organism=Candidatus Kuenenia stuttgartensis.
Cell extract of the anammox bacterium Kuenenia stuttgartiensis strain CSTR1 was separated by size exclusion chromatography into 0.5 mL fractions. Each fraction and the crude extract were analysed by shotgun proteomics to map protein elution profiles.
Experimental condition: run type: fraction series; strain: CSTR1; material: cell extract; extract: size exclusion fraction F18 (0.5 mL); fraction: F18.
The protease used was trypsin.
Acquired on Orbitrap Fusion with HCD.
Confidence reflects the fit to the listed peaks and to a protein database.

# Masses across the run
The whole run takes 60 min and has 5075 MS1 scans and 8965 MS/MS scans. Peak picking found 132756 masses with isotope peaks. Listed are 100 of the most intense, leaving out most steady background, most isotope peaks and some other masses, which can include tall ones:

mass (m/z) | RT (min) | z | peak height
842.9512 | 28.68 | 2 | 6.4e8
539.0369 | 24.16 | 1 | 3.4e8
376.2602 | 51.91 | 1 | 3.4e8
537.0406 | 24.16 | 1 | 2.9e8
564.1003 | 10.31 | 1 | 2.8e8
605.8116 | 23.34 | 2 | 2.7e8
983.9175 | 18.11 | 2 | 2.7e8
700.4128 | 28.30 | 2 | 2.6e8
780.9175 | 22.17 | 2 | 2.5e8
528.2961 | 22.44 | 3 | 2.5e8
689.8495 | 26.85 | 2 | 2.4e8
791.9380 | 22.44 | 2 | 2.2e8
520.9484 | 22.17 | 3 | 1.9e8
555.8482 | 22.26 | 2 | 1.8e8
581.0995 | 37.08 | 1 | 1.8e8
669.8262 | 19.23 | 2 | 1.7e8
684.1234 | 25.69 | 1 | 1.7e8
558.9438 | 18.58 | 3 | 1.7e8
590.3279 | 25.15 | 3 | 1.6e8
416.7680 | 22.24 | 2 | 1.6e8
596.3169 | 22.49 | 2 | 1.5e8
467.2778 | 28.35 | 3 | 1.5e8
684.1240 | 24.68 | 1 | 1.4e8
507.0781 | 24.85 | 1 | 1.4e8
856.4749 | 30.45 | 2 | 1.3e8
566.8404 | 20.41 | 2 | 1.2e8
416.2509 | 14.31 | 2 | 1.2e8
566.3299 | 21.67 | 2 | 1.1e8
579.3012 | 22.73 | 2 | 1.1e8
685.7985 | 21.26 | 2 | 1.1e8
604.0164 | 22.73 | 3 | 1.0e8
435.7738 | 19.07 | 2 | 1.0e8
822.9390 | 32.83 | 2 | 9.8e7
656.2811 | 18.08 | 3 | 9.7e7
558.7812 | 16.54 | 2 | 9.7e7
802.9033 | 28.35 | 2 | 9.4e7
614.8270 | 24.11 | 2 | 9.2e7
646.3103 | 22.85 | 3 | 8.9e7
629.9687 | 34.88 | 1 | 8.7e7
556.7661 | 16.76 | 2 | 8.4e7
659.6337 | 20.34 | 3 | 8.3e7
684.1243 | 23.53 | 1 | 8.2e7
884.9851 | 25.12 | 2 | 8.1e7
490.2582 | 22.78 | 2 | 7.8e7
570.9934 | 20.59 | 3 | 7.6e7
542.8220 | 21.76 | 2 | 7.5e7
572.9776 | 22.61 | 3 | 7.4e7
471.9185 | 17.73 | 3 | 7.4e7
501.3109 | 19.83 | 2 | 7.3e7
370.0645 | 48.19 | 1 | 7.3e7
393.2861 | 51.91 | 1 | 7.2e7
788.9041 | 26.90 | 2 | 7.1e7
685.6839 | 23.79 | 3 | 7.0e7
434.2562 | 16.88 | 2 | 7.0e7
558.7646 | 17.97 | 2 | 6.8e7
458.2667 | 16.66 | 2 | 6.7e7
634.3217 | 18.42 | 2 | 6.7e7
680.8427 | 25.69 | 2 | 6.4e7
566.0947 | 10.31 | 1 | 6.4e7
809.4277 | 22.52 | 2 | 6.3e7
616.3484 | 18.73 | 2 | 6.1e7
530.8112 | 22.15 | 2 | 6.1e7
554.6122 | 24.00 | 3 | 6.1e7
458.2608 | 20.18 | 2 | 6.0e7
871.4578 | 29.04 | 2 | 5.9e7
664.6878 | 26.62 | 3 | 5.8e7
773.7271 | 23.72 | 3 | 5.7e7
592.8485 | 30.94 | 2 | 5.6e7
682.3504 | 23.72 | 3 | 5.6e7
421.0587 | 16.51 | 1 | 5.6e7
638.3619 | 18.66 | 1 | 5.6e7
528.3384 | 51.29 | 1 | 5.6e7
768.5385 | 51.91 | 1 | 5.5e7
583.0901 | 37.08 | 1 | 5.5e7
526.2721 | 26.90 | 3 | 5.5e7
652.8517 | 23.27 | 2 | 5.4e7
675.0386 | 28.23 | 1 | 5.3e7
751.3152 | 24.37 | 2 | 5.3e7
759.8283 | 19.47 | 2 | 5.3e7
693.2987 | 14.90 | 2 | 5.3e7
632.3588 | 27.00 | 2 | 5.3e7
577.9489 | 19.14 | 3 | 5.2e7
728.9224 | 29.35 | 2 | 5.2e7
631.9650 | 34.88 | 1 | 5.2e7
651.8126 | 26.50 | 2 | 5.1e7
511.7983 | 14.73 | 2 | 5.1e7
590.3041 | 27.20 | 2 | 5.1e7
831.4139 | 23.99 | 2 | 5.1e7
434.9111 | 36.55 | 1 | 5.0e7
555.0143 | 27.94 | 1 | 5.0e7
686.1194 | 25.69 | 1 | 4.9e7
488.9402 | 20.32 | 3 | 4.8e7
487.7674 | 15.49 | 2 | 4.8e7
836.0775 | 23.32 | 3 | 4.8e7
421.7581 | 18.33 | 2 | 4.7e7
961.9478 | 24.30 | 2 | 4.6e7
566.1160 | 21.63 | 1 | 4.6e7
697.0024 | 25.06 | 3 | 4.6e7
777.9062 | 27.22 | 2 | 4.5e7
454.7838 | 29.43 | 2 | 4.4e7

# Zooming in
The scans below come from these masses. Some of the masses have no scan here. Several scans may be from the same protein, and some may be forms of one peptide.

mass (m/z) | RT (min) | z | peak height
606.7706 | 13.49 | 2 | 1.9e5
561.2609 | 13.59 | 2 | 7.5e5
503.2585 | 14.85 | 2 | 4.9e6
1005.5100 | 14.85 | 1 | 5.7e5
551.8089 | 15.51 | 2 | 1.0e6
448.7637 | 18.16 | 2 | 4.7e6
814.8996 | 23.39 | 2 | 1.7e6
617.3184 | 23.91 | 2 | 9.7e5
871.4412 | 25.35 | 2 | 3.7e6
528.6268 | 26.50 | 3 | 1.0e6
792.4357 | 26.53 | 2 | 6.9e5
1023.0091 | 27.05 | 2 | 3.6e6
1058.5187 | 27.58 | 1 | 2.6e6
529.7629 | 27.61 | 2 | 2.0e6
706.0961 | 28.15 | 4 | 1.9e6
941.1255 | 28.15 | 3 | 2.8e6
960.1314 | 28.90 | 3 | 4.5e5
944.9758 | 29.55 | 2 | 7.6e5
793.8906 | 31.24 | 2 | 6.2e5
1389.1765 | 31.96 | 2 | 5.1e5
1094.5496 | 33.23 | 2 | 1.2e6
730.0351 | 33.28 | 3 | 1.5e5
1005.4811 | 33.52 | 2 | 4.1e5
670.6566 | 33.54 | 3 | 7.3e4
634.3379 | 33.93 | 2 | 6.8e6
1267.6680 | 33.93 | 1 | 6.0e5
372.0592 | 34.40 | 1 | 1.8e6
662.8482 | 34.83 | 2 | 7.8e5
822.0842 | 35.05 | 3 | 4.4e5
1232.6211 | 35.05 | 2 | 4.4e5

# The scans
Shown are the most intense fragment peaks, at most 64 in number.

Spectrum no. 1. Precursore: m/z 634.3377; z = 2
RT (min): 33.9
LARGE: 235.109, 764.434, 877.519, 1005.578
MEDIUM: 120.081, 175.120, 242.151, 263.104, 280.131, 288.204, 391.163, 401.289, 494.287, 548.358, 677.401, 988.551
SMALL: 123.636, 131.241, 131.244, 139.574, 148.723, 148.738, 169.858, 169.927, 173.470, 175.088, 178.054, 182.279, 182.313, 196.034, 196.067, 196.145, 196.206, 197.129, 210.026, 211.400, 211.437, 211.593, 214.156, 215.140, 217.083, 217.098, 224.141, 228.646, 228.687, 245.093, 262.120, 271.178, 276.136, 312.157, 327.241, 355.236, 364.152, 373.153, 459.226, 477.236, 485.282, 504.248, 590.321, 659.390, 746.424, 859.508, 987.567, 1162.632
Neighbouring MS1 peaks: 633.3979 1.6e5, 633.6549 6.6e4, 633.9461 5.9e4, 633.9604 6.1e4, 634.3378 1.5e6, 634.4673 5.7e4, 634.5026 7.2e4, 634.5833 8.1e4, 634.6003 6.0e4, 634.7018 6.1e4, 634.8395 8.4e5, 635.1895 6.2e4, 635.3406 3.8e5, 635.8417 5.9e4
Peak annotations:
- y1 +R, 175.120
- y2 +I, 288.204
- y3 +L, 401.289
- y4 +F, 548.358
- y5 +E, 677.401
- y6 +S, 764.434
- y7 +L, 877.519
- y8 +Q, 1005.578
- b2 +DF, 263.104
- b3 +Q, 391.163
- b4 +L, 504.248
- y2-NH3, 271.178
- y5-H2O, 659.390
- y6-H2O, 746.424
- y7-H2O, 859.508
- y8-H2O, 987.567
- y8-NH3, 988.551
- y8-H2O^2, 494.287
- b2-H2O, 245.093
- b3-H2O, 373.153
- a2, 235.109
- int QL-CO, 214.156
- int SE, 217.083
- int QL, 242.151
- int FQ, 276.136
- int SEF, 364.152
- int LSEF, 477.236
- imm. F, 120.081
Rank 1: DFQLSEFLIR
Confidence: 0.99

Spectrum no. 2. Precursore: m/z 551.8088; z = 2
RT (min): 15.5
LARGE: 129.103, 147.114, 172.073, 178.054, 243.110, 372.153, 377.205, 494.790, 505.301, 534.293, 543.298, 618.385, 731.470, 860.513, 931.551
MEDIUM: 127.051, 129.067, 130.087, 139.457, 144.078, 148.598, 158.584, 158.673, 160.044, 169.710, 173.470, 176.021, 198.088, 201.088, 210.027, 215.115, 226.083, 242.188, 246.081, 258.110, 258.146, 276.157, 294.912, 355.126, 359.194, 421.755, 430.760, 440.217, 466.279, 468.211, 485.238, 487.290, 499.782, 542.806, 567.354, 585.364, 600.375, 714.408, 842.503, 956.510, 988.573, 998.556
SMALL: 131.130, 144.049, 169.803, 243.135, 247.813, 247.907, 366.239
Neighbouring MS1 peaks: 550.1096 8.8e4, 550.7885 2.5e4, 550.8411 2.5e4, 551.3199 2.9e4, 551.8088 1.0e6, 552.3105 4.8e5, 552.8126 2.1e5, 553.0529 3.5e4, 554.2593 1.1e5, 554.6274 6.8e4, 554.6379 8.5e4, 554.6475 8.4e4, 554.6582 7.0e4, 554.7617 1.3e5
Peak annotations:
- y1 +K, 147.114
- y2 +E, 276.157
- y3 +T, 377.205
- y4 +K, 505.301
- y5 +L, 618.385
- y6 +I, 731.470
- y6^2, 366.239
- y7 +E, 860.513
- y7^2, 430.760
- y8 +A, 931.551
- y8^2, 466.279
- y9 +G, 988.573
- y9^2, 494.790
- b2 +NG, 172.073
- b3 +A, 243.110
- b4 +E, 372.153
- b5 +I, 485.238
- b9, 956.510
- y1-H2O, 129.103
- y1-NH3, 130.087
- y2-H2O, 258.146
- y3-H2O, 359.194
- y4-H2O, 487.290
- y5-H2O, 600.375
- y7-H2O, 842.503
- y7-H2O^2, 421.755
- b3-NH3, 226.083
- b4-NH3, 355.126
- b5-NH3, 468.211
- a2, 144.078
- a3, 215.115
- p-H2O^2, 542.806
- p-NH3^2, 543.298
- int GA, 129.067
- int AE, 201.088
- int LK, 242.188
- int EI, 243.135
- int GAE, 258.110
Rank 1: NGAEILKTEK
Confidence: 0.99

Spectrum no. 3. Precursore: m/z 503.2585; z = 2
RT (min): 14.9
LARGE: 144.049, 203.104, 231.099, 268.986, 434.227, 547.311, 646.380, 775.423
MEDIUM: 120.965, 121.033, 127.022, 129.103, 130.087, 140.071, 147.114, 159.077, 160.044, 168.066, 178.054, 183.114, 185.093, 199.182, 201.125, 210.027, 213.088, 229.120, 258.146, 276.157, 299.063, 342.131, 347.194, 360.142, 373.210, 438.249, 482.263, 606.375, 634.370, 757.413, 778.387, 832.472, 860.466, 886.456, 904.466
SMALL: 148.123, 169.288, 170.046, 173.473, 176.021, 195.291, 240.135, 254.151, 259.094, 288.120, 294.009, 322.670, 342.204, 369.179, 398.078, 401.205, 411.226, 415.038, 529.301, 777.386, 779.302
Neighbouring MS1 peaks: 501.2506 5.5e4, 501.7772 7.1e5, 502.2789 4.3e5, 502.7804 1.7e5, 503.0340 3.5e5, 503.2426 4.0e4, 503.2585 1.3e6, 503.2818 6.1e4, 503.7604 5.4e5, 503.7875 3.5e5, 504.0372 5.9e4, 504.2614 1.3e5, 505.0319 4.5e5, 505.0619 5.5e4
Peak annotations:
- y1 +K, 147.114
- y2 +E, 276.157
- y3 +A, 347.194
- y4 +S, 434.227
- y5 +L, 547.311
- y6 +V, 646.380
- y7 +E, 775.423
- y8 +E, 904.466
- b2 +TE, 231.099
- b3 +E, 360.142
- y1-H2O, 129.103
- y1-NH3, 130.087
- y2-H2O, 258.146
- y5-H2O, 529.301
- y7-H2O, 757.413
- y8-H2O, 886.456
- b2-H2O, 213.088
- b3-H2O, 342.131
- a2, 203.104
- int SA, 159.077
- int LS-H2O, 183.114
- int LS, 201.125
- int EV, 229.120
- int EE, 259.094
- int SAE, 288.120
- int EVL, 342.204
- int LSAE, 401.205
Rank 1: TEEVLSAEK
Confidence: 0.99

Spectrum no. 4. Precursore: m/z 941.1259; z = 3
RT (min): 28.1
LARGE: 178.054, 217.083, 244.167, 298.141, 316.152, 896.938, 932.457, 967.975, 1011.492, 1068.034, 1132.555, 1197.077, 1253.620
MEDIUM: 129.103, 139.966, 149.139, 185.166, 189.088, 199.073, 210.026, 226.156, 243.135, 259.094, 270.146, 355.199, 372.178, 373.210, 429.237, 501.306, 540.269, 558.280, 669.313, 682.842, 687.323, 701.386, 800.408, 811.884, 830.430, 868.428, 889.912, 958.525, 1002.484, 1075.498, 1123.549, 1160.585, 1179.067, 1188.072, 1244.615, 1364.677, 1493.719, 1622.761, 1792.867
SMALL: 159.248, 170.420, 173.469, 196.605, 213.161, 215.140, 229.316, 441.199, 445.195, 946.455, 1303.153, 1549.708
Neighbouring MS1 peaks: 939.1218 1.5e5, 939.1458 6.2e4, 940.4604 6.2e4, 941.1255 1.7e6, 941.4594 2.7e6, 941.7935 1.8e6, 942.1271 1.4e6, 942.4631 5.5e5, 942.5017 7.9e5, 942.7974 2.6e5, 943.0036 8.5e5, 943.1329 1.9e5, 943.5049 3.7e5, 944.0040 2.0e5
Peak annotations:
- y2 +PK, 244.167
- y3 +E, 373.210
- y4 +K, 501.306
- y6 +AE, 701.386
- y7 +E, 830.430
- y8 +K, 958.525
- y10 +SD, 1160.585
- y12 +GF, 1364.677
- y12^2, 682.842
- y13 +E, 1493.719
- y14 +E, 1622.761
- y14^2, 811.884
- y15^2 +I, 868.428
- y16 +G, 1792.867
- y16^2, 896.938
- y17^2 +A, 932.457
- y18^2 +A, 967.975
- y19^2 +S, 1011.492
- y20^2 +L, 1068.034
- y21^2 +E, 1132.555
- y22^2 +E, 1197.077
- y23^2 +I, 1253.620
- y24^2 +V, 1303.153
- b2 +DT, 217.083
- b3 +V, 316.152
- b4 +I, 429.237
- b5 +E, 558.280
- b6 +E, 687.323
- b7 +L, 800.408
- y1-H2O, 129.103
- y2-H2O, 226.156
- y3-H2O, 355.199
- y19-H2O^2, 1002.484
- y21-H2O^2, 1123.549
- y22-H2O^2, 1188.072
- y23-H2O^2, 1244.615
- b2-H2O, 199.073
- b3-H2O, 298.141
- b5-H2O, 540.269
- b6-H2O, 669.313
- a2, 189.088
- int VI-CO, 185.166
- int VI, 213.161
- int IE-CO, 215.140
- int IE, 243.135
- int EE, 259.094
- int IEE, 372.178
Rank 1: DTVIEELSAAGIEEGFSDKEAEKEPK
Confidence: 0.99

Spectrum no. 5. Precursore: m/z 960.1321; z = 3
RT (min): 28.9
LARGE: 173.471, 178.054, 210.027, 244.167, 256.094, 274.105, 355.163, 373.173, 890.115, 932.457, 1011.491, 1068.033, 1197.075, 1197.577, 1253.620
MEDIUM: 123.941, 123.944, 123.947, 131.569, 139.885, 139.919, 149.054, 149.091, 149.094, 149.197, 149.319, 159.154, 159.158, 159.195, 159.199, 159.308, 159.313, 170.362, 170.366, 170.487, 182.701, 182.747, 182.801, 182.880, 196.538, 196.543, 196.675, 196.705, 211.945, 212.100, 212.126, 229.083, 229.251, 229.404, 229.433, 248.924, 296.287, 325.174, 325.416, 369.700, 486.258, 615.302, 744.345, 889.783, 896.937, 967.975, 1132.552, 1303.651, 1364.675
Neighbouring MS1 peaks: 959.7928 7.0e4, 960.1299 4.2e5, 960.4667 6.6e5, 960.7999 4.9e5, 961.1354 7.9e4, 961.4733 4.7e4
Peak annotations:
- y2 +PK, 244.167
- y12, 1364.675
- y16^2, 896.937
- y17^2 +A, 932.457
- y18^2 +A, 967.975
- y19^2 +S, 1011.491
- y20^2 +L, 1068.033
- y21^2 +E, 1132.552
- y22^2 +E, 1197.075
- b2 +[Carbamidomethyl]-DT, 274.105
- b3 +V, 373.173
- b4 +I, 486.258
- b5 +E, 615.302
- b6 +E, 744.345
- b2-H2O, 256.094
- b3-H2O, 355.163
- y22^2 iso1, 1197.577
Rank 1: [Carbamidomethyl]-DTVIEELSAAGIEEGFSDKEAEKEPK
Confidence: 0.30
Other candidates: D[Carbamidomethyl]TVIEELSAAGIEEGFSDKEAEKEPK (0.05)

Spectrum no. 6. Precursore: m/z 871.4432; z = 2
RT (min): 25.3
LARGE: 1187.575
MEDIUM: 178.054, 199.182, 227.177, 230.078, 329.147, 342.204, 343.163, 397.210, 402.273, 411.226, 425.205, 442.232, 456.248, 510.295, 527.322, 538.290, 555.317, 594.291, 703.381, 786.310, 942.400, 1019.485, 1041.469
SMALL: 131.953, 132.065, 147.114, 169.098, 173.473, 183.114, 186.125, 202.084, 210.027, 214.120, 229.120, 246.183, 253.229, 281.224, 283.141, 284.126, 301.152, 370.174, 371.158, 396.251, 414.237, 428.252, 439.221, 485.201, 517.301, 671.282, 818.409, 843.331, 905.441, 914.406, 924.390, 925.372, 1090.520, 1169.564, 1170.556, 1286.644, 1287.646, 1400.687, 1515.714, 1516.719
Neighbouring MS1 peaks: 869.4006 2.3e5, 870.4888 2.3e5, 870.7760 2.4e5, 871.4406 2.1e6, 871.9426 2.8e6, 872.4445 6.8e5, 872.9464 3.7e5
Peak annotations:
- y1 +K, 147.114
- y2 +V, 246.183
- y4 +GV, 402.273
- y5 +D, 517.301
- y6 +W, 703.381
- y7 +D, 818.409
- y8 +S, 905.441
- y9 +N, 1019.485
- y10 +A, 1090.520
- y11 +P, 1187.575
- y11^2, 594.291
- y12 +V, 1286.644
- y13 +N, 1400.687
- y14 +D, 1515.714
- b2 +LI, 227.177
- b3 +D, 342.204
- b4 +N, 456.248
- b5 +V, 555.317
- y11-H2O, 1169.564
- y11-NH3, 1170.556
- b4-NH3, 439.221
- b5-NH3, 538.290
- a2, 199.182
- a4, 428.252
- a5, 527.322
- int PA, 169.098
- int NV-CO, 186.125
- int NS, 202.084
- int NV, 214.120
- int ID, 229.120
- int DN, 230.078
- int PAN, 283.141
- int DNV, 329.147
- int IDN, 343.163
- int PANS, 370.174
- int IDNV, 442.232
- int PANSD, 485.201
- int PANSDW, 671.282
- y12 iso1, 1287.646
- y14 iso1, 1516.719
Rank 1: LIDNVPANSDWDGVVK
Confidence: 0.99

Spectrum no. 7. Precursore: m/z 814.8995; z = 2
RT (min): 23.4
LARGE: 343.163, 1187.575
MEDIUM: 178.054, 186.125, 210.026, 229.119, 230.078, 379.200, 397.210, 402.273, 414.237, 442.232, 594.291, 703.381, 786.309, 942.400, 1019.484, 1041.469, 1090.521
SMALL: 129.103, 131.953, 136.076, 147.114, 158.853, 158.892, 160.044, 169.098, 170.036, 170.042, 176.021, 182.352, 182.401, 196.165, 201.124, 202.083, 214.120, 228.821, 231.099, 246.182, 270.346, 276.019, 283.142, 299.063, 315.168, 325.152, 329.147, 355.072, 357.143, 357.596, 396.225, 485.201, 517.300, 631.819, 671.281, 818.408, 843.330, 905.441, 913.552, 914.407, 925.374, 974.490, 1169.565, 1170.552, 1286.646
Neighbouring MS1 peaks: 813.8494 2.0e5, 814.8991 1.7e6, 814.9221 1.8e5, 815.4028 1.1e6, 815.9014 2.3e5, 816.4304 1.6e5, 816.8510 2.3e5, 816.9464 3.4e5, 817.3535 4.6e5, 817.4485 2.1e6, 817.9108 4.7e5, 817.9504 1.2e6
Against scan 6, the neutral mass is about 113.09 Da lighter. Recurring here: scan 6's y6, y7, y8, y9, y10, y11, y11^2 and y12. Moved by the same mass: that scan's b3 to 229.119 (b2 here), b4 to 343.163 (b3 here), b5 to 442.232 (b4 here).
Peak annotations:
- y1 +K, 147.114
- y2 +V, 246.182
- y4 +GV, 402.273
- y5 +D, 517.300
- y6 +W, 703.381
- y7 +D, 818.408
- y8 +S, 905.441
- y9 +N, 1019.484
- y10 +A, 1090.521
- y11 +P, 1187.575
- y11^2, 594.291
- y12 +V, 1286.646
- b2 +ID, 229.119
- b3 +N, 343.163
- b4 +V, 442.232
- y1-H2O, 129.103
- y11-H2O, 1169.565
- y11-NH3, 1170.552
- b3-H2O, 325.152
- a2, 201.124
- a3, 315.168
- a4, 414.237
- int PA, 169.098
- int NV-CO, 186.125
- int NS, 202.083
- int NV, 214.120
- int DN, 230.078
- int PAN, 283.142
- int DNV, 329.147
- int PANSD, 485.201
- int PANSDW, 671.281
Rank 1: IDNVPANSDWDGVVK
Confidence: 0.99

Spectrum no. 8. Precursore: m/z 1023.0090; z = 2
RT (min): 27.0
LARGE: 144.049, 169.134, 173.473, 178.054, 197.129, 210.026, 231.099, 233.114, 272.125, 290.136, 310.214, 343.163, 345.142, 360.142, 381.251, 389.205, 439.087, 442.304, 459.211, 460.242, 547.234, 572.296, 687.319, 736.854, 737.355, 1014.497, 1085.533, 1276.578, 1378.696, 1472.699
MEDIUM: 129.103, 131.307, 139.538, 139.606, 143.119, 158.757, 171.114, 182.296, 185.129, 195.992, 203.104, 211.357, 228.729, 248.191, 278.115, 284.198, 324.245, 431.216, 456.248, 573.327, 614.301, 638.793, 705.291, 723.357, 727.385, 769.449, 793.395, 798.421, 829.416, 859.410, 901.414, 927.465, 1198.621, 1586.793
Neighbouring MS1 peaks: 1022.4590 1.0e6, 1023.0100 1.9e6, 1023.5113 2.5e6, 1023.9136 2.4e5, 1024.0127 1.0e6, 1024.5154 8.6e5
Peak annotations:
- y2 +DV, 233.114
- y3 +G, 290.136
- y4 +V, 389.205
- y5 +A, 460.242
- y6 +L, 573.327
- y8 +PV, 769.449
- b2 +TE, 231.099
- b3 +E, 360.142
- b4 +V, 459.211
- b5 +L, 572.296
- b8 +SAE, 859.410
- b11 +KC[Carbamidomethyl]E, 1276.578
- b11^2, 638.793
- b12^2 +P, 687.319
- b13 +V, 1472.699
- b13^2, 736.854
- b14^2 +L, 793.395
- y3-H2O, 272.125
- a2, 203.104
- a4, 431.216
- p-NH3^2, 1014.497
- int AV-CO, 143.119
- int PV-CO, 169.134
- int AV, 171.114
- int LA, 185.129
- int PV, 197.129
- int VLA, 284.198
- int PVL, 310.214
- int AVGD, 343.163
- int PVLA, 381.251
- b13^2 iso1, 737.355
Rank 1: TEEVLSAEKC[Carbamidomethyl]EPVLAVGDV
Confidence: 0.99

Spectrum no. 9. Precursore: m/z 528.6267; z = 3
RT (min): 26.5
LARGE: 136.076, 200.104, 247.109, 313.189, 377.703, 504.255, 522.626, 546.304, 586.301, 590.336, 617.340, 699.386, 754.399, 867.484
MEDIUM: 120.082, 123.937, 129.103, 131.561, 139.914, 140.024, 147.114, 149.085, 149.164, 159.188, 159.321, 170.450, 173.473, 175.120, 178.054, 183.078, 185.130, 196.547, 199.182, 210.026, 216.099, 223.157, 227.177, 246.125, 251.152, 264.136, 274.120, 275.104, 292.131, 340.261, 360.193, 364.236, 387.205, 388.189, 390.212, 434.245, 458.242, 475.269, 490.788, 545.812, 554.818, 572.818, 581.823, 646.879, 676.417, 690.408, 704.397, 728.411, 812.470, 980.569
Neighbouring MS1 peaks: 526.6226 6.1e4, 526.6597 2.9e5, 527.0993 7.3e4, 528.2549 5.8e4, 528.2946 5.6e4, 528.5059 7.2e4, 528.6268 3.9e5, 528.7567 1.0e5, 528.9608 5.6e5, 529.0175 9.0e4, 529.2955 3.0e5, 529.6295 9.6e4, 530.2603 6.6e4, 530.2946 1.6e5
Peak annotations:
- y1 +R, 175.120
- y3 +TN, 390.212
- y4 +N, 504.255
- y5 +L, 617.340
- y6 +H, 754.399
- y6^2, 377.703
- y7 +L, 867.484
- y7^2, 434.245
- y8 +L, 980.569
- y8^2, 490.788
- y9^2 +Q, 554.818
- y10^2 +A, 590.336
- y11^2 +I, 646.879
- y12^2 +Y, 728.411
- b2 +QY, 292.131
- y9-H2O^2, 545.812
- y9-NH3^2, 546.304
- y10-NH3^2, 581.823
- b2-H2O, 274.120
- b2-NH3, 275.104
- b3-H2O, 387.205
- b3-NH3, 388.189
- b4-H2O, 458.242
- b5-H2O, 586.301
- b6-H2O, 699.386
- b7-H2O, 812.470
- b8-H2O^2, 475.269
- a2, 264.136
- p-H2O^3, 522.626
- int IA, 185.130
- int LL-CO, 199.182
- int AQ, 200.104
- int NT, 216.099
- int LH-CO, 223.157
- int LL, 227.177
- int LH, 251.152
- int IAQ, 313.189
- int LLH, 364.236
- imm. Y, 136.076
Rank 1: QYIAQLLHLNTNR
Confidence: 0.99

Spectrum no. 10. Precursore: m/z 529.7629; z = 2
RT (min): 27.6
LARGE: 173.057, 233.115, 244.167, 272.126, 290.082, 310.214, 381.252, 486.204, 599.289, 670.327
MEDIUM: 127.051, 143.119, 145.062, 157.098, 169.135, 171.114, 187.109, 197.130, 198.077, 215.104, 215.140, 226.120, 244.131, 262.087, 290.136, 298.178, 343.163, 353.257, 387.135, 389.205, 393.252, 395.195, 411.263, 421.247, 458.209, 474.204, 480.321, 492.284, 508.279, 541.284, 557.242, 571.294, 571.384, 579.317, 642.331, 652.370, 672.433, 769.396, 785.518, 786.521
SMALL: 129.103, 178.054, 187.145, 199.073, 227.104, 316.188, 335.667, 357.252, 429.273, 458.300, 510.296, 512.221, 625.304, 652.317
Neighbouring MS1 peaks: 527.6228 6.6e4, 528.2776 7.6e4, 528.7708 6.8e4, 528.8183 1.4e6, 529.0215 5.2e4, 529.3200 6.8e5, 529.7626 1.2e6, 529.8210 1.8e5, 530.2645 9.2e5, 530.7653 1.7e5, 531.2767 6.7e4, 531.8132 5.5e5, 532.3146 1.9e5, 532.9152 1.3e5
Against scan 8, the neutral mass is about 986.49 Da lighter. Shared peaks include that scan's y2, y3 and y4. Shifted by that mass: that scan's b11 to 290.082 (b2 here), b13 to 486.204 (b4 here).
Peak annotations:
- y2 +DV, 233.115
- y3 +G, 290.136
- y4 +V, 389.205
- b2 +C[Carbamidomethyl]E, 290.082
- b3 +P, 387.135
- b4 +V, 486.204
- b5 +L, 599.289
- b6 +A, 670.327
- b7 +V, 769.396
- y2-H2O, 215.104
- y3-H2O, 272.126
- b6-H2O, 652.317
- a2, 262.087
- a4, 458.209
- a5, 571.294
- a6, 642.331
- int VG-CO, 129.103
- int AV-CO, 143.119
- int GD-CO, 145.062
- int VG, 157.098
- int PV-CO, 169.135
- int AV, 171.114
- int GD, 173.057
- int PV, 197.130
- int EP, 227.104
- int PVL, 310.214
- int AVGD, 343.163
- int PVLA, 381.252
- int PVLAV, 480.321
Rank 1: C[Carbamidomethyl]EPVLAVGDV
Confidence: 0.99

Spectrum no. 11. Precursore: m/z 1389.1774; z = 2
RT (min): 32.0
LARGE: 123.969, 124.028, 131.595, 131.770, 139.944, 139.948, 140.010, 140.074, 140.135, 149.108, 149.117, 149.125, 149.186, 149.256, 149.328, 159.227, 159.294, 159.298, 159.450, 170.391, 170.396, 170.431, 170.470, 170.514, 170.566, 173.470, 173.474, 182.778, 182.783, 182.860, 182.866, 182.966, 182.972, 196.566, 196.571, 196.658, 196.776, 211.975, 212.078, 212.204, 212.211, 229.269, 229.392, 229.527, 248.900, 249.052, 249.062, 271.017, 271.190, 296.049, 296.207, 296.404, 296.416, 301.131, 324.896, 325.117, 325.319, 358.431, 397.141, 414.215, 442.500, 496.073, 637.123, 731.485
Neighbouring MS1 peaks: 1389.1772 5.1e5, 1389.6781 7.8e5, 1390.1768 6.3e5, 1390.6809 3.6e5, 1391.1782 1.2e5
Peak annotations: no assignments
Rank 1: not identified

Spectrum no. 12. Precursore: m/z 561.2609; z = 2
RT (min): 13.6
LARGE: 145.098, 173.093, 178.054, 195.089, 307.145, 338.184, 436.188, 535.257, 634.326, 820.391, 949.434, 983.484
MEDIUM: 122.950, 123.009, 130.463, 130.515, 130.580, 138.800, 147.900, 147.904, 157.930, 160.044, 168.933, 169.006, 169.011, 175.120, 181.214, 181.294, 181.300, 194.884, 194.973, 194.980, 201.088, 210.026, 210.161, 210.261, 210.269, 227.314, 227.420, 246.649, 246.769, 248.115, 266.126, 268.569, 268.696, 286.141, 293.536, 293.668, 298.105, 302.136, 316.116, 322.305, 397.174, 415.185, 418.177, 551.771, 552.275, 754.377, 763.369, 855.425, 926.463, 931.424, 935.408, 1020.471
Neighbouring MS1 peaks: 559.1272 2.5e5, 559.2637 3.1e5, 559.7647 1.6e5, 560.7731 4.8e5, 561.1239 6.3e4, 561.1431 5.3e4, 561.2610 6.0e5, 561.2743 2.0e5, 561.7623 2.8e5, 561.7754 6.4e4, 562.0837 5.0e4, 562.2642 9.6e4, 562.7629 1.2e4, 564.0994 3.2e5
Peak annotations: no assignments
Rank 1: not identified
Part of the spectrum fits: HGATSVTEYR, charge 2, m/z 560.77; its peaks: y1 175.120, b2 195.089, b3 266.126, y2 338.184, y6 754.377, y7 855.425, y8 926.463, y9 983.484

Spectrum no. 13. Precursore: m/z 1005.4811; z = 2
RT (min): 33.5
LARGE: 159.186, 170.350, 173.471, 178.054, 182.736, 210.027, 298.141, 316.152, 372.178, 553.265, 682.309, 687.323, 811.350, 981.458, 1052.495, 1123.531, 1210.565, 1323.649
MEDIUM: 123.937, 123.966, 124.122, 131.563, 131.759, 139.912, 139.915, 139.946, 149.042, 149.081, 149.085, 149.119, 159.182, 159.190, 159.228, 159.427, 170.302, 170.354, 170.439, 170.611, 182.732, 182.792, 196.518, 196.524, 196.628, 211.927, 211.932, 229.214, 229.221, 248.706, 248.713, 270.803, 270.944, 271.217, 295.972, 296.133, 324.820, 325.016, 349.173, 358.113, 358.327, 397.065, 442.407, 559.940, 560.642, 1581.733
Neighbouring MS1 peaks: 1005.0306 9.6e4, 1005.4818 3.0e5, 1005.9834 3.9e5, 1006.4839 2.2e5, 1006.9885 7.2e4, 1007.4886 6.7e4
Compared with scan 4, this peptide measures about 811.41 Da lighter. Shared peaks include scan 4's b3 and b6. Moved by the same mass: scan 4's y10 to 349.173 (y3 here), y12 to 553.265 (y5 here), y13 to 682.309 (y6 here), y14 to 811.350 (y7 here), y16 to 981.458 (y9 here).
Peak annotations:
- y3 +SDK, 349.173
- y5 +GF, 553.265
- y6 +E, 682.309
- y7 +E, 811.350
- y9 +GI, 981.458
- y10 +A, 1052.495
- y11 +A, 1123.531
- y12 +S, 1210.565
- y13 +L, 1323.649
- y15 +EE, 1581.733
- b3 +DTV, 316.152
- b6 +IEE, 687.323
- b3-H2O, 298.141
- int IEE, 372.178
Rank 1: DTVIEELSAAGIEEGFSDK
Confidence: 0.99

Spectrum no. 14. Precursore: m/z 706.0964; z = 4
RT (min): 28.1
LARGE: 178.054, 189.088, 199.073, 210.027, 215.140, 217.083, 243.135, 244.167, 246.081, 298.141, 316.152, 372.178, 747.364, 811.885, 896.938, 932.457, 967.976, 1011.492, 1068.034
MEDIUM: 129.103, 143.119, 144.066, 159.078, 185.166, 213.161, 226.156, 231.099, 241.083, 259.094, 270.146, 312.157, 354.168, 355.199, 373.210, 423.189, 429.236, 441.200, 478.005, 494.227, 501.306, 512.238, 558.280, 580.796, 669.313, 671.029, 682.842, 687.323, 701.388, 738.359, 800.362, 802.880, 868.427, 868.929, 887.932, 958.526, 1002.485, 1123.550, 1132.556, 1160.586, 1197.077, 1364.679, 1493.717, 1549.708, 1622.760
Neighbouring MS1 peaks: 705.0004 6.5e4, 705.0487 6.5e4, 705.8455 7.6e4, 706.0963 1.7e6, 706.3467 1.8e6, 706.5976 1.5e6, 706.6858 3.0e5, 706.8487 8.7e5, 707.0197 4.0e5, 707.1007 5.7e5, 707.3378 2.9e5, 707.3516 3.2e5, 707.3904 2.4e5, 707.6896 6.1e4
The same neutral mass as scan 4, in a different charge state and at about the same time. The peaks in common include scan 4's y15^2, y16^2, y17^2, y18^2, y19^2, y20^2, y21^2 and y22^2.
Peak annotations:
- y2 +PK, 244.167
- y3 +E, 373.210
- y4 +K, 501.306
- y6 +AE, 701.388
- y8 +KE, 958.526
- y10 +SD, 1160.586
- y10^2, 580.796
- y12 +GF, 1364.679
- y12^2, 682.842
- y13 +E, 1493.717
- y13^2, 747.364
- y14 +E, 1622.760
- y14^2, 811.885
- y15^2 +I, 868.427
- y16^2 +G, 896.938
- y17^2 +A, 932.457
- y18^2 +A, 967.976
- y19^2 +S, 1011.492
- y20^2 +L, 1068.034
- y21^2 +E, 1132.556
- y22^2 +E, 1197.077
- b2 +DT, 217.083
- b3 +V, 316.152
- b4 +I, 429.236
- b5 +E, 558.280
- b6 +E, 687.323
- y1-H2O, 129.103
- y2-H2O, 226.156
- y3-H2O, 355.199
- y13-H2O^2, 738.359
- y14-H2O^2, 802.880
- y16-H2O^2, 887.932
- y19-H2O^2, 1002.485
- y21-H2O^2, 1123.550
- b2-H2O, 199.073
- b3-H2O, 298.141
- b6-H2O, 669.313
- a2, 189.088
- int SA, 159.078
- int VI-CO, 185.166
- int VI, 213.161
- int IE-CO, 215.140
- int EE-CO, 231.099
- int EE-H2O, 241.083
- int IE, 243.135
- int EE, 259.094
- int IEE-H2O, 354.168
- int IEE, 372.178
- y15^2 iso1, 868.929
Rank 1: DTVIEELSAAGIEEGFSDKEAEKEPK
Confidence: 0.99

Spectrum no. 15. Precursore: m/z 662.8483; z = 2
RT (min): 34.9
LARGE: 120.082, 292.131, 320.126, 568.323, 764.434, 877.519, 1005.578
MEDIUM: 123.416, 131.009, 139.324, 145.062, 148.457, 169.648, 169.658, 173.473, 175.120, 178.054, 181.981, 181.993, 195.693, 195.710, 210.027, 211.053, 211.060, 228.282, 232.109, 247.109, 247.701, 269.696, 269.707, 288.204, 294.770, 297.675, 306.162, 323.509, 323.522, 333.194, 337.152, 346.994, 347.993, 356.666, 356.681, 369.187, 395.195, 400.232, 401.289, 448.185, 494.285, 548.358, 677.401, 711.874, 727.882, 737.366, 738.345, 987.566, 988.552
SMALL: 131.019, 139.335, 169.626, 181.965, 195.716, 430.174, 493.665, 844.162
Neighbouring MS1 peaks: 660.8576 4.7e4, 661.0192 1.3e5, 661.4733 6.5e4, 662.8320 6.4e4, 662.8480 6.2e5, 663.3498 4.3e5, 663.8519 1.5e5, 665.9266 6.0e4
Compared with scan 1, the neutral mass is about 57.02 Da heavier. Recurring here: scan 1's y1, y2, y3, y4, y5, y6, y7 and y8. Shifted by that mass: scan 1's b2 to 320.126, b3 to 448.185.
Peak annotations:
- y1 +R, 175.120
- y2 +I, 288.204
- y3 +L, 401.289
- y4 +F, 548.358
- y5 +E, 677.401
- y6 +S, 764.434
- y7 +L, 877.519
- y8 +Q, 1005.578
- b2 +[Carbamidomethyl]-DF, 320.126
- b3 +Q, 448.185
- y8-H2O, 987.566
- y8-NH3, 988.552
- y8-H2O^2, 494.285
- b3-H2O, 430.174
- a1, 145.062
- a2, 292.131
- imm. F, 120.082
Rank 1: [Carbamidomethyl]-DFQLSEFLIR
Confidence: 0.60
Other candidates: D[Carbamidomethyl]FQLSEFLIR (0.10)

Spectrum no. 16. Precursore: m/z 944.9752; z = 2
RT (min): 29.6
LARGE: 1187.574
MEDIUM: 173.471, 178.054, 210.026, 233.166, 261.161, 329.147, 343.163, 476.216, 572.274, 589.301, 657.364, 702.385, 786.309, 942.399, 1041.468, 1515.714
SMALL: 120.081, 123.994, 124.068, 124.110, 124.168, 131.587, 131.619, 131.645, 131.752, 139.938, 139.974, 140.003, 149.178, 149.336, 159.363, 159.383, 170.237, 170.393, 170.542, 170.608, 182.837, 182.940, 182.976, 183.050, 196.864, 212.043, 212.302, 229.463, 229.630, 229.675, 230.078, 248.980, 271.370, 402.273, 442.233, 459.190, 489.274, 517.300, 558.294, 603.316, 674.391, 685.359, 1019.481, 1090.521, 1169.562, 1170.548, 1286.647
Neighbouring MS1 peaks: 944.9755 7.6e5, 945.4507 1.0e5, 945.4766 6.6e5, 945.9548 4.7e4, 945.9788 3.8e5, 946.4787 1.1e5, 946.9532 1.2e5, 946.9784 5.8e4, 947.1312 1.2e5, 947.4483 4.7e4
Relative to scan 6, the neutral mass is about 147.06 Da heavier. Recurring here: scan 6's y4, y5, y9, y10, y11, y12 and y14. Moved by the same mass: that scan's b3 to 489.274 (b4 here), b4 to 603.316 (b5 here), b5 to 702.385 (b6 here).
Peak annotations:
- y4, 402.273
- y5 +D, 517.300
- y9, 1019.481
- y10 +A, 1090.521
- y11 +P, 1187.574
- y12 +V, 1286.647
- y14 +DN, 1515.714
- b2 +FL, 261.161
- b4 +ID, 489.274
- b5 +N, 603.316
- b6 +V, 702.385
- y11-NH3, 1170.548
- b6-NH3, 685.359
- b11-NH3, 1169.562
- a2, 233.166
- a6, 674.391
- int DN, 230.078
- int DNV, 329.147
- int IDN, 343.163
- int IDNV, 442.233
- imm. F, 120.081
Rank 1: FLIDNVPANSDWDGVVK
Confidence: 0.99

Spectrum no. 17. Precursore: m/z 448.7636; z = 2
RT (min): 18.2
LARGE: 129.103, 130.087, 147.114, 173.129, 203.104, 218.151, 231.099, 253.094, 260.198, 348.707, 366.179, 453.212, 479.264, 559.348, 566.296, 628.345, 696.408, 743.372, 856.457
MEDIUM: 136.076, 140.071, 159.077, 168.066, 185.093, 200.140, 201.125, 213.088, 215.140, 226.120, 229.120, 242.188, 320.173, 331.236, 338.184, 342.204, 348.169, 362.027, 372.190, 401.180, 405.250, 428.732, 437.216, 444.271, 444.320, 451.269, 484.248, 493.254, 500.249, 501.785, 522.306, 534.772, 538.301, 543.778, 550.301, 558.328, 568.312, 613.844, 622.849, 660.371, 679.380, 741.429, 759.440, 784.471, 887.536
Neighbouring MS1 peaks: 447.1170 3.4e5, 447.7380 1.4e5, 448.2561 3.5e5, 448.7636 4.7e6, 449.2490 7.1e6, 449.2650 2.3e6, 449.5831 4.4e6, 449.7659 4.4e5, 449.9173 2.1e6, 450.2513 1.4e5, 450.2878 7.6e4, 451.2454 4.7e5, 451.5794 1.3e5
Peak annotations:
- y1 +K, 147.114
- y2 +A, 218.151
- y3 +L, 331.236
- y4 +I, 444.320
- y5 +D, 559.348
- y6 +H, 696.408
- y6^2, 348.707
- y7^2 +I, 405.250
- b2 +SI, 201.125
- b3 +H, 338.184
- b4 +D, 453.212
- b5 +I, 566.296
- b6 +L, 679.380
- y1-H2O, 129.103
- y1-NH3, 130.087
- y2-H2O, 200.140
- b3-H2O, 320.173
- a2, 173.129
- a5, 538.301
- int DIL, 342.204
- int IHD, 366.179
- int IHDI, 479.264
Rank 1: SIHDILAK
Confidence: 0.99

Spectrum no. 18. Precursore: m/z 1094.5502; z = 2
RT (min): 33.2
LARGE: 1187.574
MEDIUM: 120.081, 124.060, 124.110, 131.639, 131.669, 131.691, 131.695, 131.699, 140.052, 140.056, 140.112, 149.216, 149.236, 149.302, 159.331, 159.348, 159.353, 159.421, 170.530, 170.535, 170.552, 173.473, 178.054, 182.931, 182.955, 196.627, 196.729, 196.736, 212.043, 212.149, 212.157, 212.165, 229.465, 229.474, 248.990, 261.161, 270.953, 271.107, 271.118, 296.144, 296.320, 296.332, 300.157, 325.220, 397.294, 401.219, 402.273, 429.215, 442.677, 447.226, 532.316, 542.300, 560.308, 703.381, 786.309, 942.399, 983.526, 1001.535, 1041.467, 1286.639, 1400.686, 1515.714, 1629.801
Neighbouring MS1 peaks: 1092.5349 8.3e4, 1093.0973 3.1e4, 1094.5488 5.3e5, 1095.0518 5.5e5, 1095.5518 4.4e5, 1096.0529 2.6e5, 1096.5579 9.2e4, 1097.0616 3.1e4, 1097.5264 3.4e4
Against scan 16, the neutral mass is about 299.15 Da heavier. Shared peaks include that scan's y4, y11, y12 and y14. Moved by the same mass: scan 16's b2 to 560.308 (b5 here), b6 to 1001.535 (b9 here).
Peak annotations:
- y4, 402.273
- y6 +WD, 703.381
- y11, 1187.574
- y12 +V, 1286.639
- y13 +N, 1400.686
- y14 +D, 1515.714
- b3 +EGL, 300.157
- b4 +F, 447.226
- b5 +L, 560.308
- b9, 1001.535
- b4-H2O, 429.215
- b5-H2O, 542.300
- b9-H2O, 983.526
- a5, 532.316
- imm. F, 120.081
Rank 1: EGLFLIDNVPANSDWDGVVK
Confidence: 0.90

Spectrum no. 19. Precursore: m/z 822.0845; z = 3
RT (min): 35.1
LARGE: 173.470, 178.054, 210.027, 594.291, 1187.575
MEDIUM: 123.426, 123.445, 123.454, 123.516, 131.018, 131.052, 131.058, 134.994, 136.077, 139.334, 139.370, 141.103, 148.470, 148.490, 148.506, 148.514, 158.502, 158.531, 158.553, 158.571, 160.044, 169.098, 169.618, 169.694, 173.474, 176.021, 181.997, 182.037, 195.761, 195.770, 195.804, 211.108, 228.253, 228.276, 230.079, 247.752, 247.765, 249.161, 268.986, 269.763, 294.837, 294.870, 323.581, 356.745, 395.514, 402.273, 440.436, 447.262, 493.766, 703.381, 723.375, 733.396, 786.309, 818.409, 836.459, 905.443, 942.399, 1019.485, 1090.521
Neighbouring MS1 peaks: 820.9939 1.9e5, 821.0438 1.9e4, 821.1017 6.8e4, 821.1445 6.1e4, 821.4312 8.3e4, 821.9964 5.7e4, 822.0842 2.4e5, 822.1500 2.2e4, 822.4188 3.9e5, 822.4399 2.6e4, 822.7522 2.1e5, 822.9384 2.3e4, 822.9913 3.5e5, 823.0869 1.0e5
Against scan 18, this peptide measures about 276.15 Da heavier. Shared peaks include scan 18's y4, y6 and y11. Moved by the same mass: that scan's b4 to 723.375 (b6 here), b5 to 836.459 (b7 here).
Peak annotations:
- y4, 402.273
- y6 +WD, 703.381
- y7 +D, 818.409
- y8 +S, 905.443
- y9 +N, 1019.485
- y10 +A, 1090.521
- y11 +P, 1187.575
- y11^2, 594.291
- b6, 723.375
- b7 +L, 836.459
- a2, 249.161
- imm. Y, 136.077
Rank 1: LYEGLFLIDNVPANSDWDGVVK
Confidence: 0.90

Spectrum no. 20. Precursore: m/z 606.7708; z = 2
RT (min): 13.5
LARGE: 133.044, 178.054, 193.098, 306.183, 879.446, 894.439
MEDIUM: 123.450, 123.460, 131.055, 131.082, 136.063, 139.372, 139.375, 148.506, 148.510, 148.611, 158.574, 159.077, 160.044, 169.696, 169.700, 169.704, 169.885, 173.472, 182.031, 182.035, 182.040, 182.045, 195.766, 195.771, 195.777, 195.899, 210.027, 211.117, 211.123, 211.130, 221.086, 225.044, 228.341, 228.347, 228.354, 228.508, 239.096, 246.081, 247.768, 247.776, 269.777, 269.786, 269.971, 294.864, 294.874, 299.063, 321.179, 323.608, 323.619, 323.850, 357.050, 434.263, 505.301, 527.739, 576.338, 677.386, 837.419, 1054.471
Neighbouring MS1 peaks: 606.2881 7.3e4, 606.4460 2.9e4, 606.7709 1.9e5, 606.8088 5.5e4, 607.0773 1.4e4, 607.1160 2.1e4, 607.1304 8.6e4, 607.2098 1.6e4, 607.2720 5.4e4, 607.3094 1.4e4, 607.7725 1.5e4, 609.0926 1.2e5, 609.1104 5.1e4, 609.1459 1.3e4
Peak annotations:
- y3 +SSK, 321.179
- y4 +L, 434.263
- y5 +A, 505.301
- y6 +A, 576.338
- y7 +T, 677.386
- y8 +C[Carbamidomethyl], 837.419
- y9 +G, 894.439
- y10 +C[Carbamidomethyl], 1054.471
- y10^2, 527.739
- b2 +SA, 159.077
- a2, 131.082
- imm. C(cam), 133.044
Rank 1: SAC[Carbamidomethyl]GC[Carbamidomethyl]TAALSSK
Confidence: 0.99

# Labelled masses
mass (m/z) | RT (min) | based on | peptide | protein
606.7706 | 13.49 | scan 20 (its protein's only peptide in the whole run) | SAC[Carbamidomethyl]GC[Carbamidomethyl]TAALSSK | Exported protein (A0A6G7GUP0) (rests on one peptide)
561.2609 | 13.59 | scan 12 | not assigned | -
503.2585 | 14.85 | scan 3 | TEEVLSAEK | RpsF
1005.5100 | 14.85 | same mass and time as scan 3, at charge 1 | TEEVLSAEK | RpsF
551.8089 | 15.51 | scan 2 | NGAEILKTEK | RpsF
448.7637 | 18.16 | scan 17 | SIHDILAK | RpsF
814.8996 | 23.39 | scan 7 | IDNVPANSDWDGVVK | RpsF
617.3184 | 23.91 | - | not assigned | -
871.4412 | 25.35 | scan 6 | LIDNVPANSDWDGVVK | RpsF
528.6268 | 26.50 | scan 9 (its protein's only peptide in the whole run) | QYIAQLLHLNTNR | ispF (rests on one peptide)
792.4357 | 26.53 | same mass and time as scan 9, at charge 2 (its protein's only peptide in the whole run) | QYIAQLLHLNTNR | ispF (rests on one peptide)
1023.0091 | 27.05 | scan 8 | TEEVLSAEKC[Carbamidomethyl]EPVLAVGDV | RpsF
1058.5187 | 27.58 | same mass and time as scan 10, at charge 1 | C[Carbamidomethyl]EPVLAVGDV | RpsF
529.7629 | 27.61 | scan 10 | C[Carbamidomethyl]EPVLAVGDV | RpsF
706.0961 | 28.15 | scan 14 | DTVIEELSAAGIEEGFSDKEAEKEPK | RpsF
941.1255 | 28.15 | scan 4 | DTVIEELSAAGIEEGFSDKEAEKEPK | RpsF
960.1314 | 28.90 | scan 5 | [Carbamidomethyl]-DTVIEELSAAGIEEGFSDKEAEKEPK (only a guess) | RpsF, if the peptide is right
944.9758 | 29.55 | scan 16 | FLIDNVPANSDWDGVVK | RpsF
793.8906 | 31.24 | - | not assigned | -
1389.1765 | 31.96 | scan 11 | not assigned | -
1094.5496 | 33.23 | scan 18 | EGLFLIDNVPANSDWDGVVK | RpsF
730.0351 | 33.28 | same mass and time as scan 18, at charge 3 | EGLFLIDNVPANSDWDGVVK | RpsF
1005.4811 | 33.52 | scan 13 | DTVIEELSAAGIEEGFSDK | RpsF
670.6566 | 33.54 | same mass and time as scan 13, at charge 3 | DTVIEELSAAGIEEGFSDK | RpsF
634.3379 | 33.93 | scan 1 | DFQLSEFLIR | RpsF
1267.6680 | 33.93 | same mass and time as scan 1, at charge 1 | DFQLSEFLIR | RpsF
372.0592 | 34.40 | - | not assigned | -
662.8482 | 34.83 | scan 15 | [Carbamidomethyl]-DFQLSEFLIR (uncertain) | RpsF, if the peptide is right
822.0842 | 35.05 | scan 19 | LYEGLFLIDNVPANSDWDGVVK | RpsF
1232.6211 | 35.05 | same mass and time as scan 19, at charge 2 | LYEGLFLIDNVPANSDWDGVVK | RpsF

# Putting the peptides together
- Scans 1, 2, 3, 4, 6, 7, 8, 10, 13, 14, 16, 17, 18 and 19: 13 peptides of Small ribosomal subunit protein bS6 (RpsF, Q1Q7G9, Kuenenia stuttgartiensis). These scans cover residues 3-42, 78-87 and 93-137 of its 137 residues. Scans 5 and 15 may belong here too.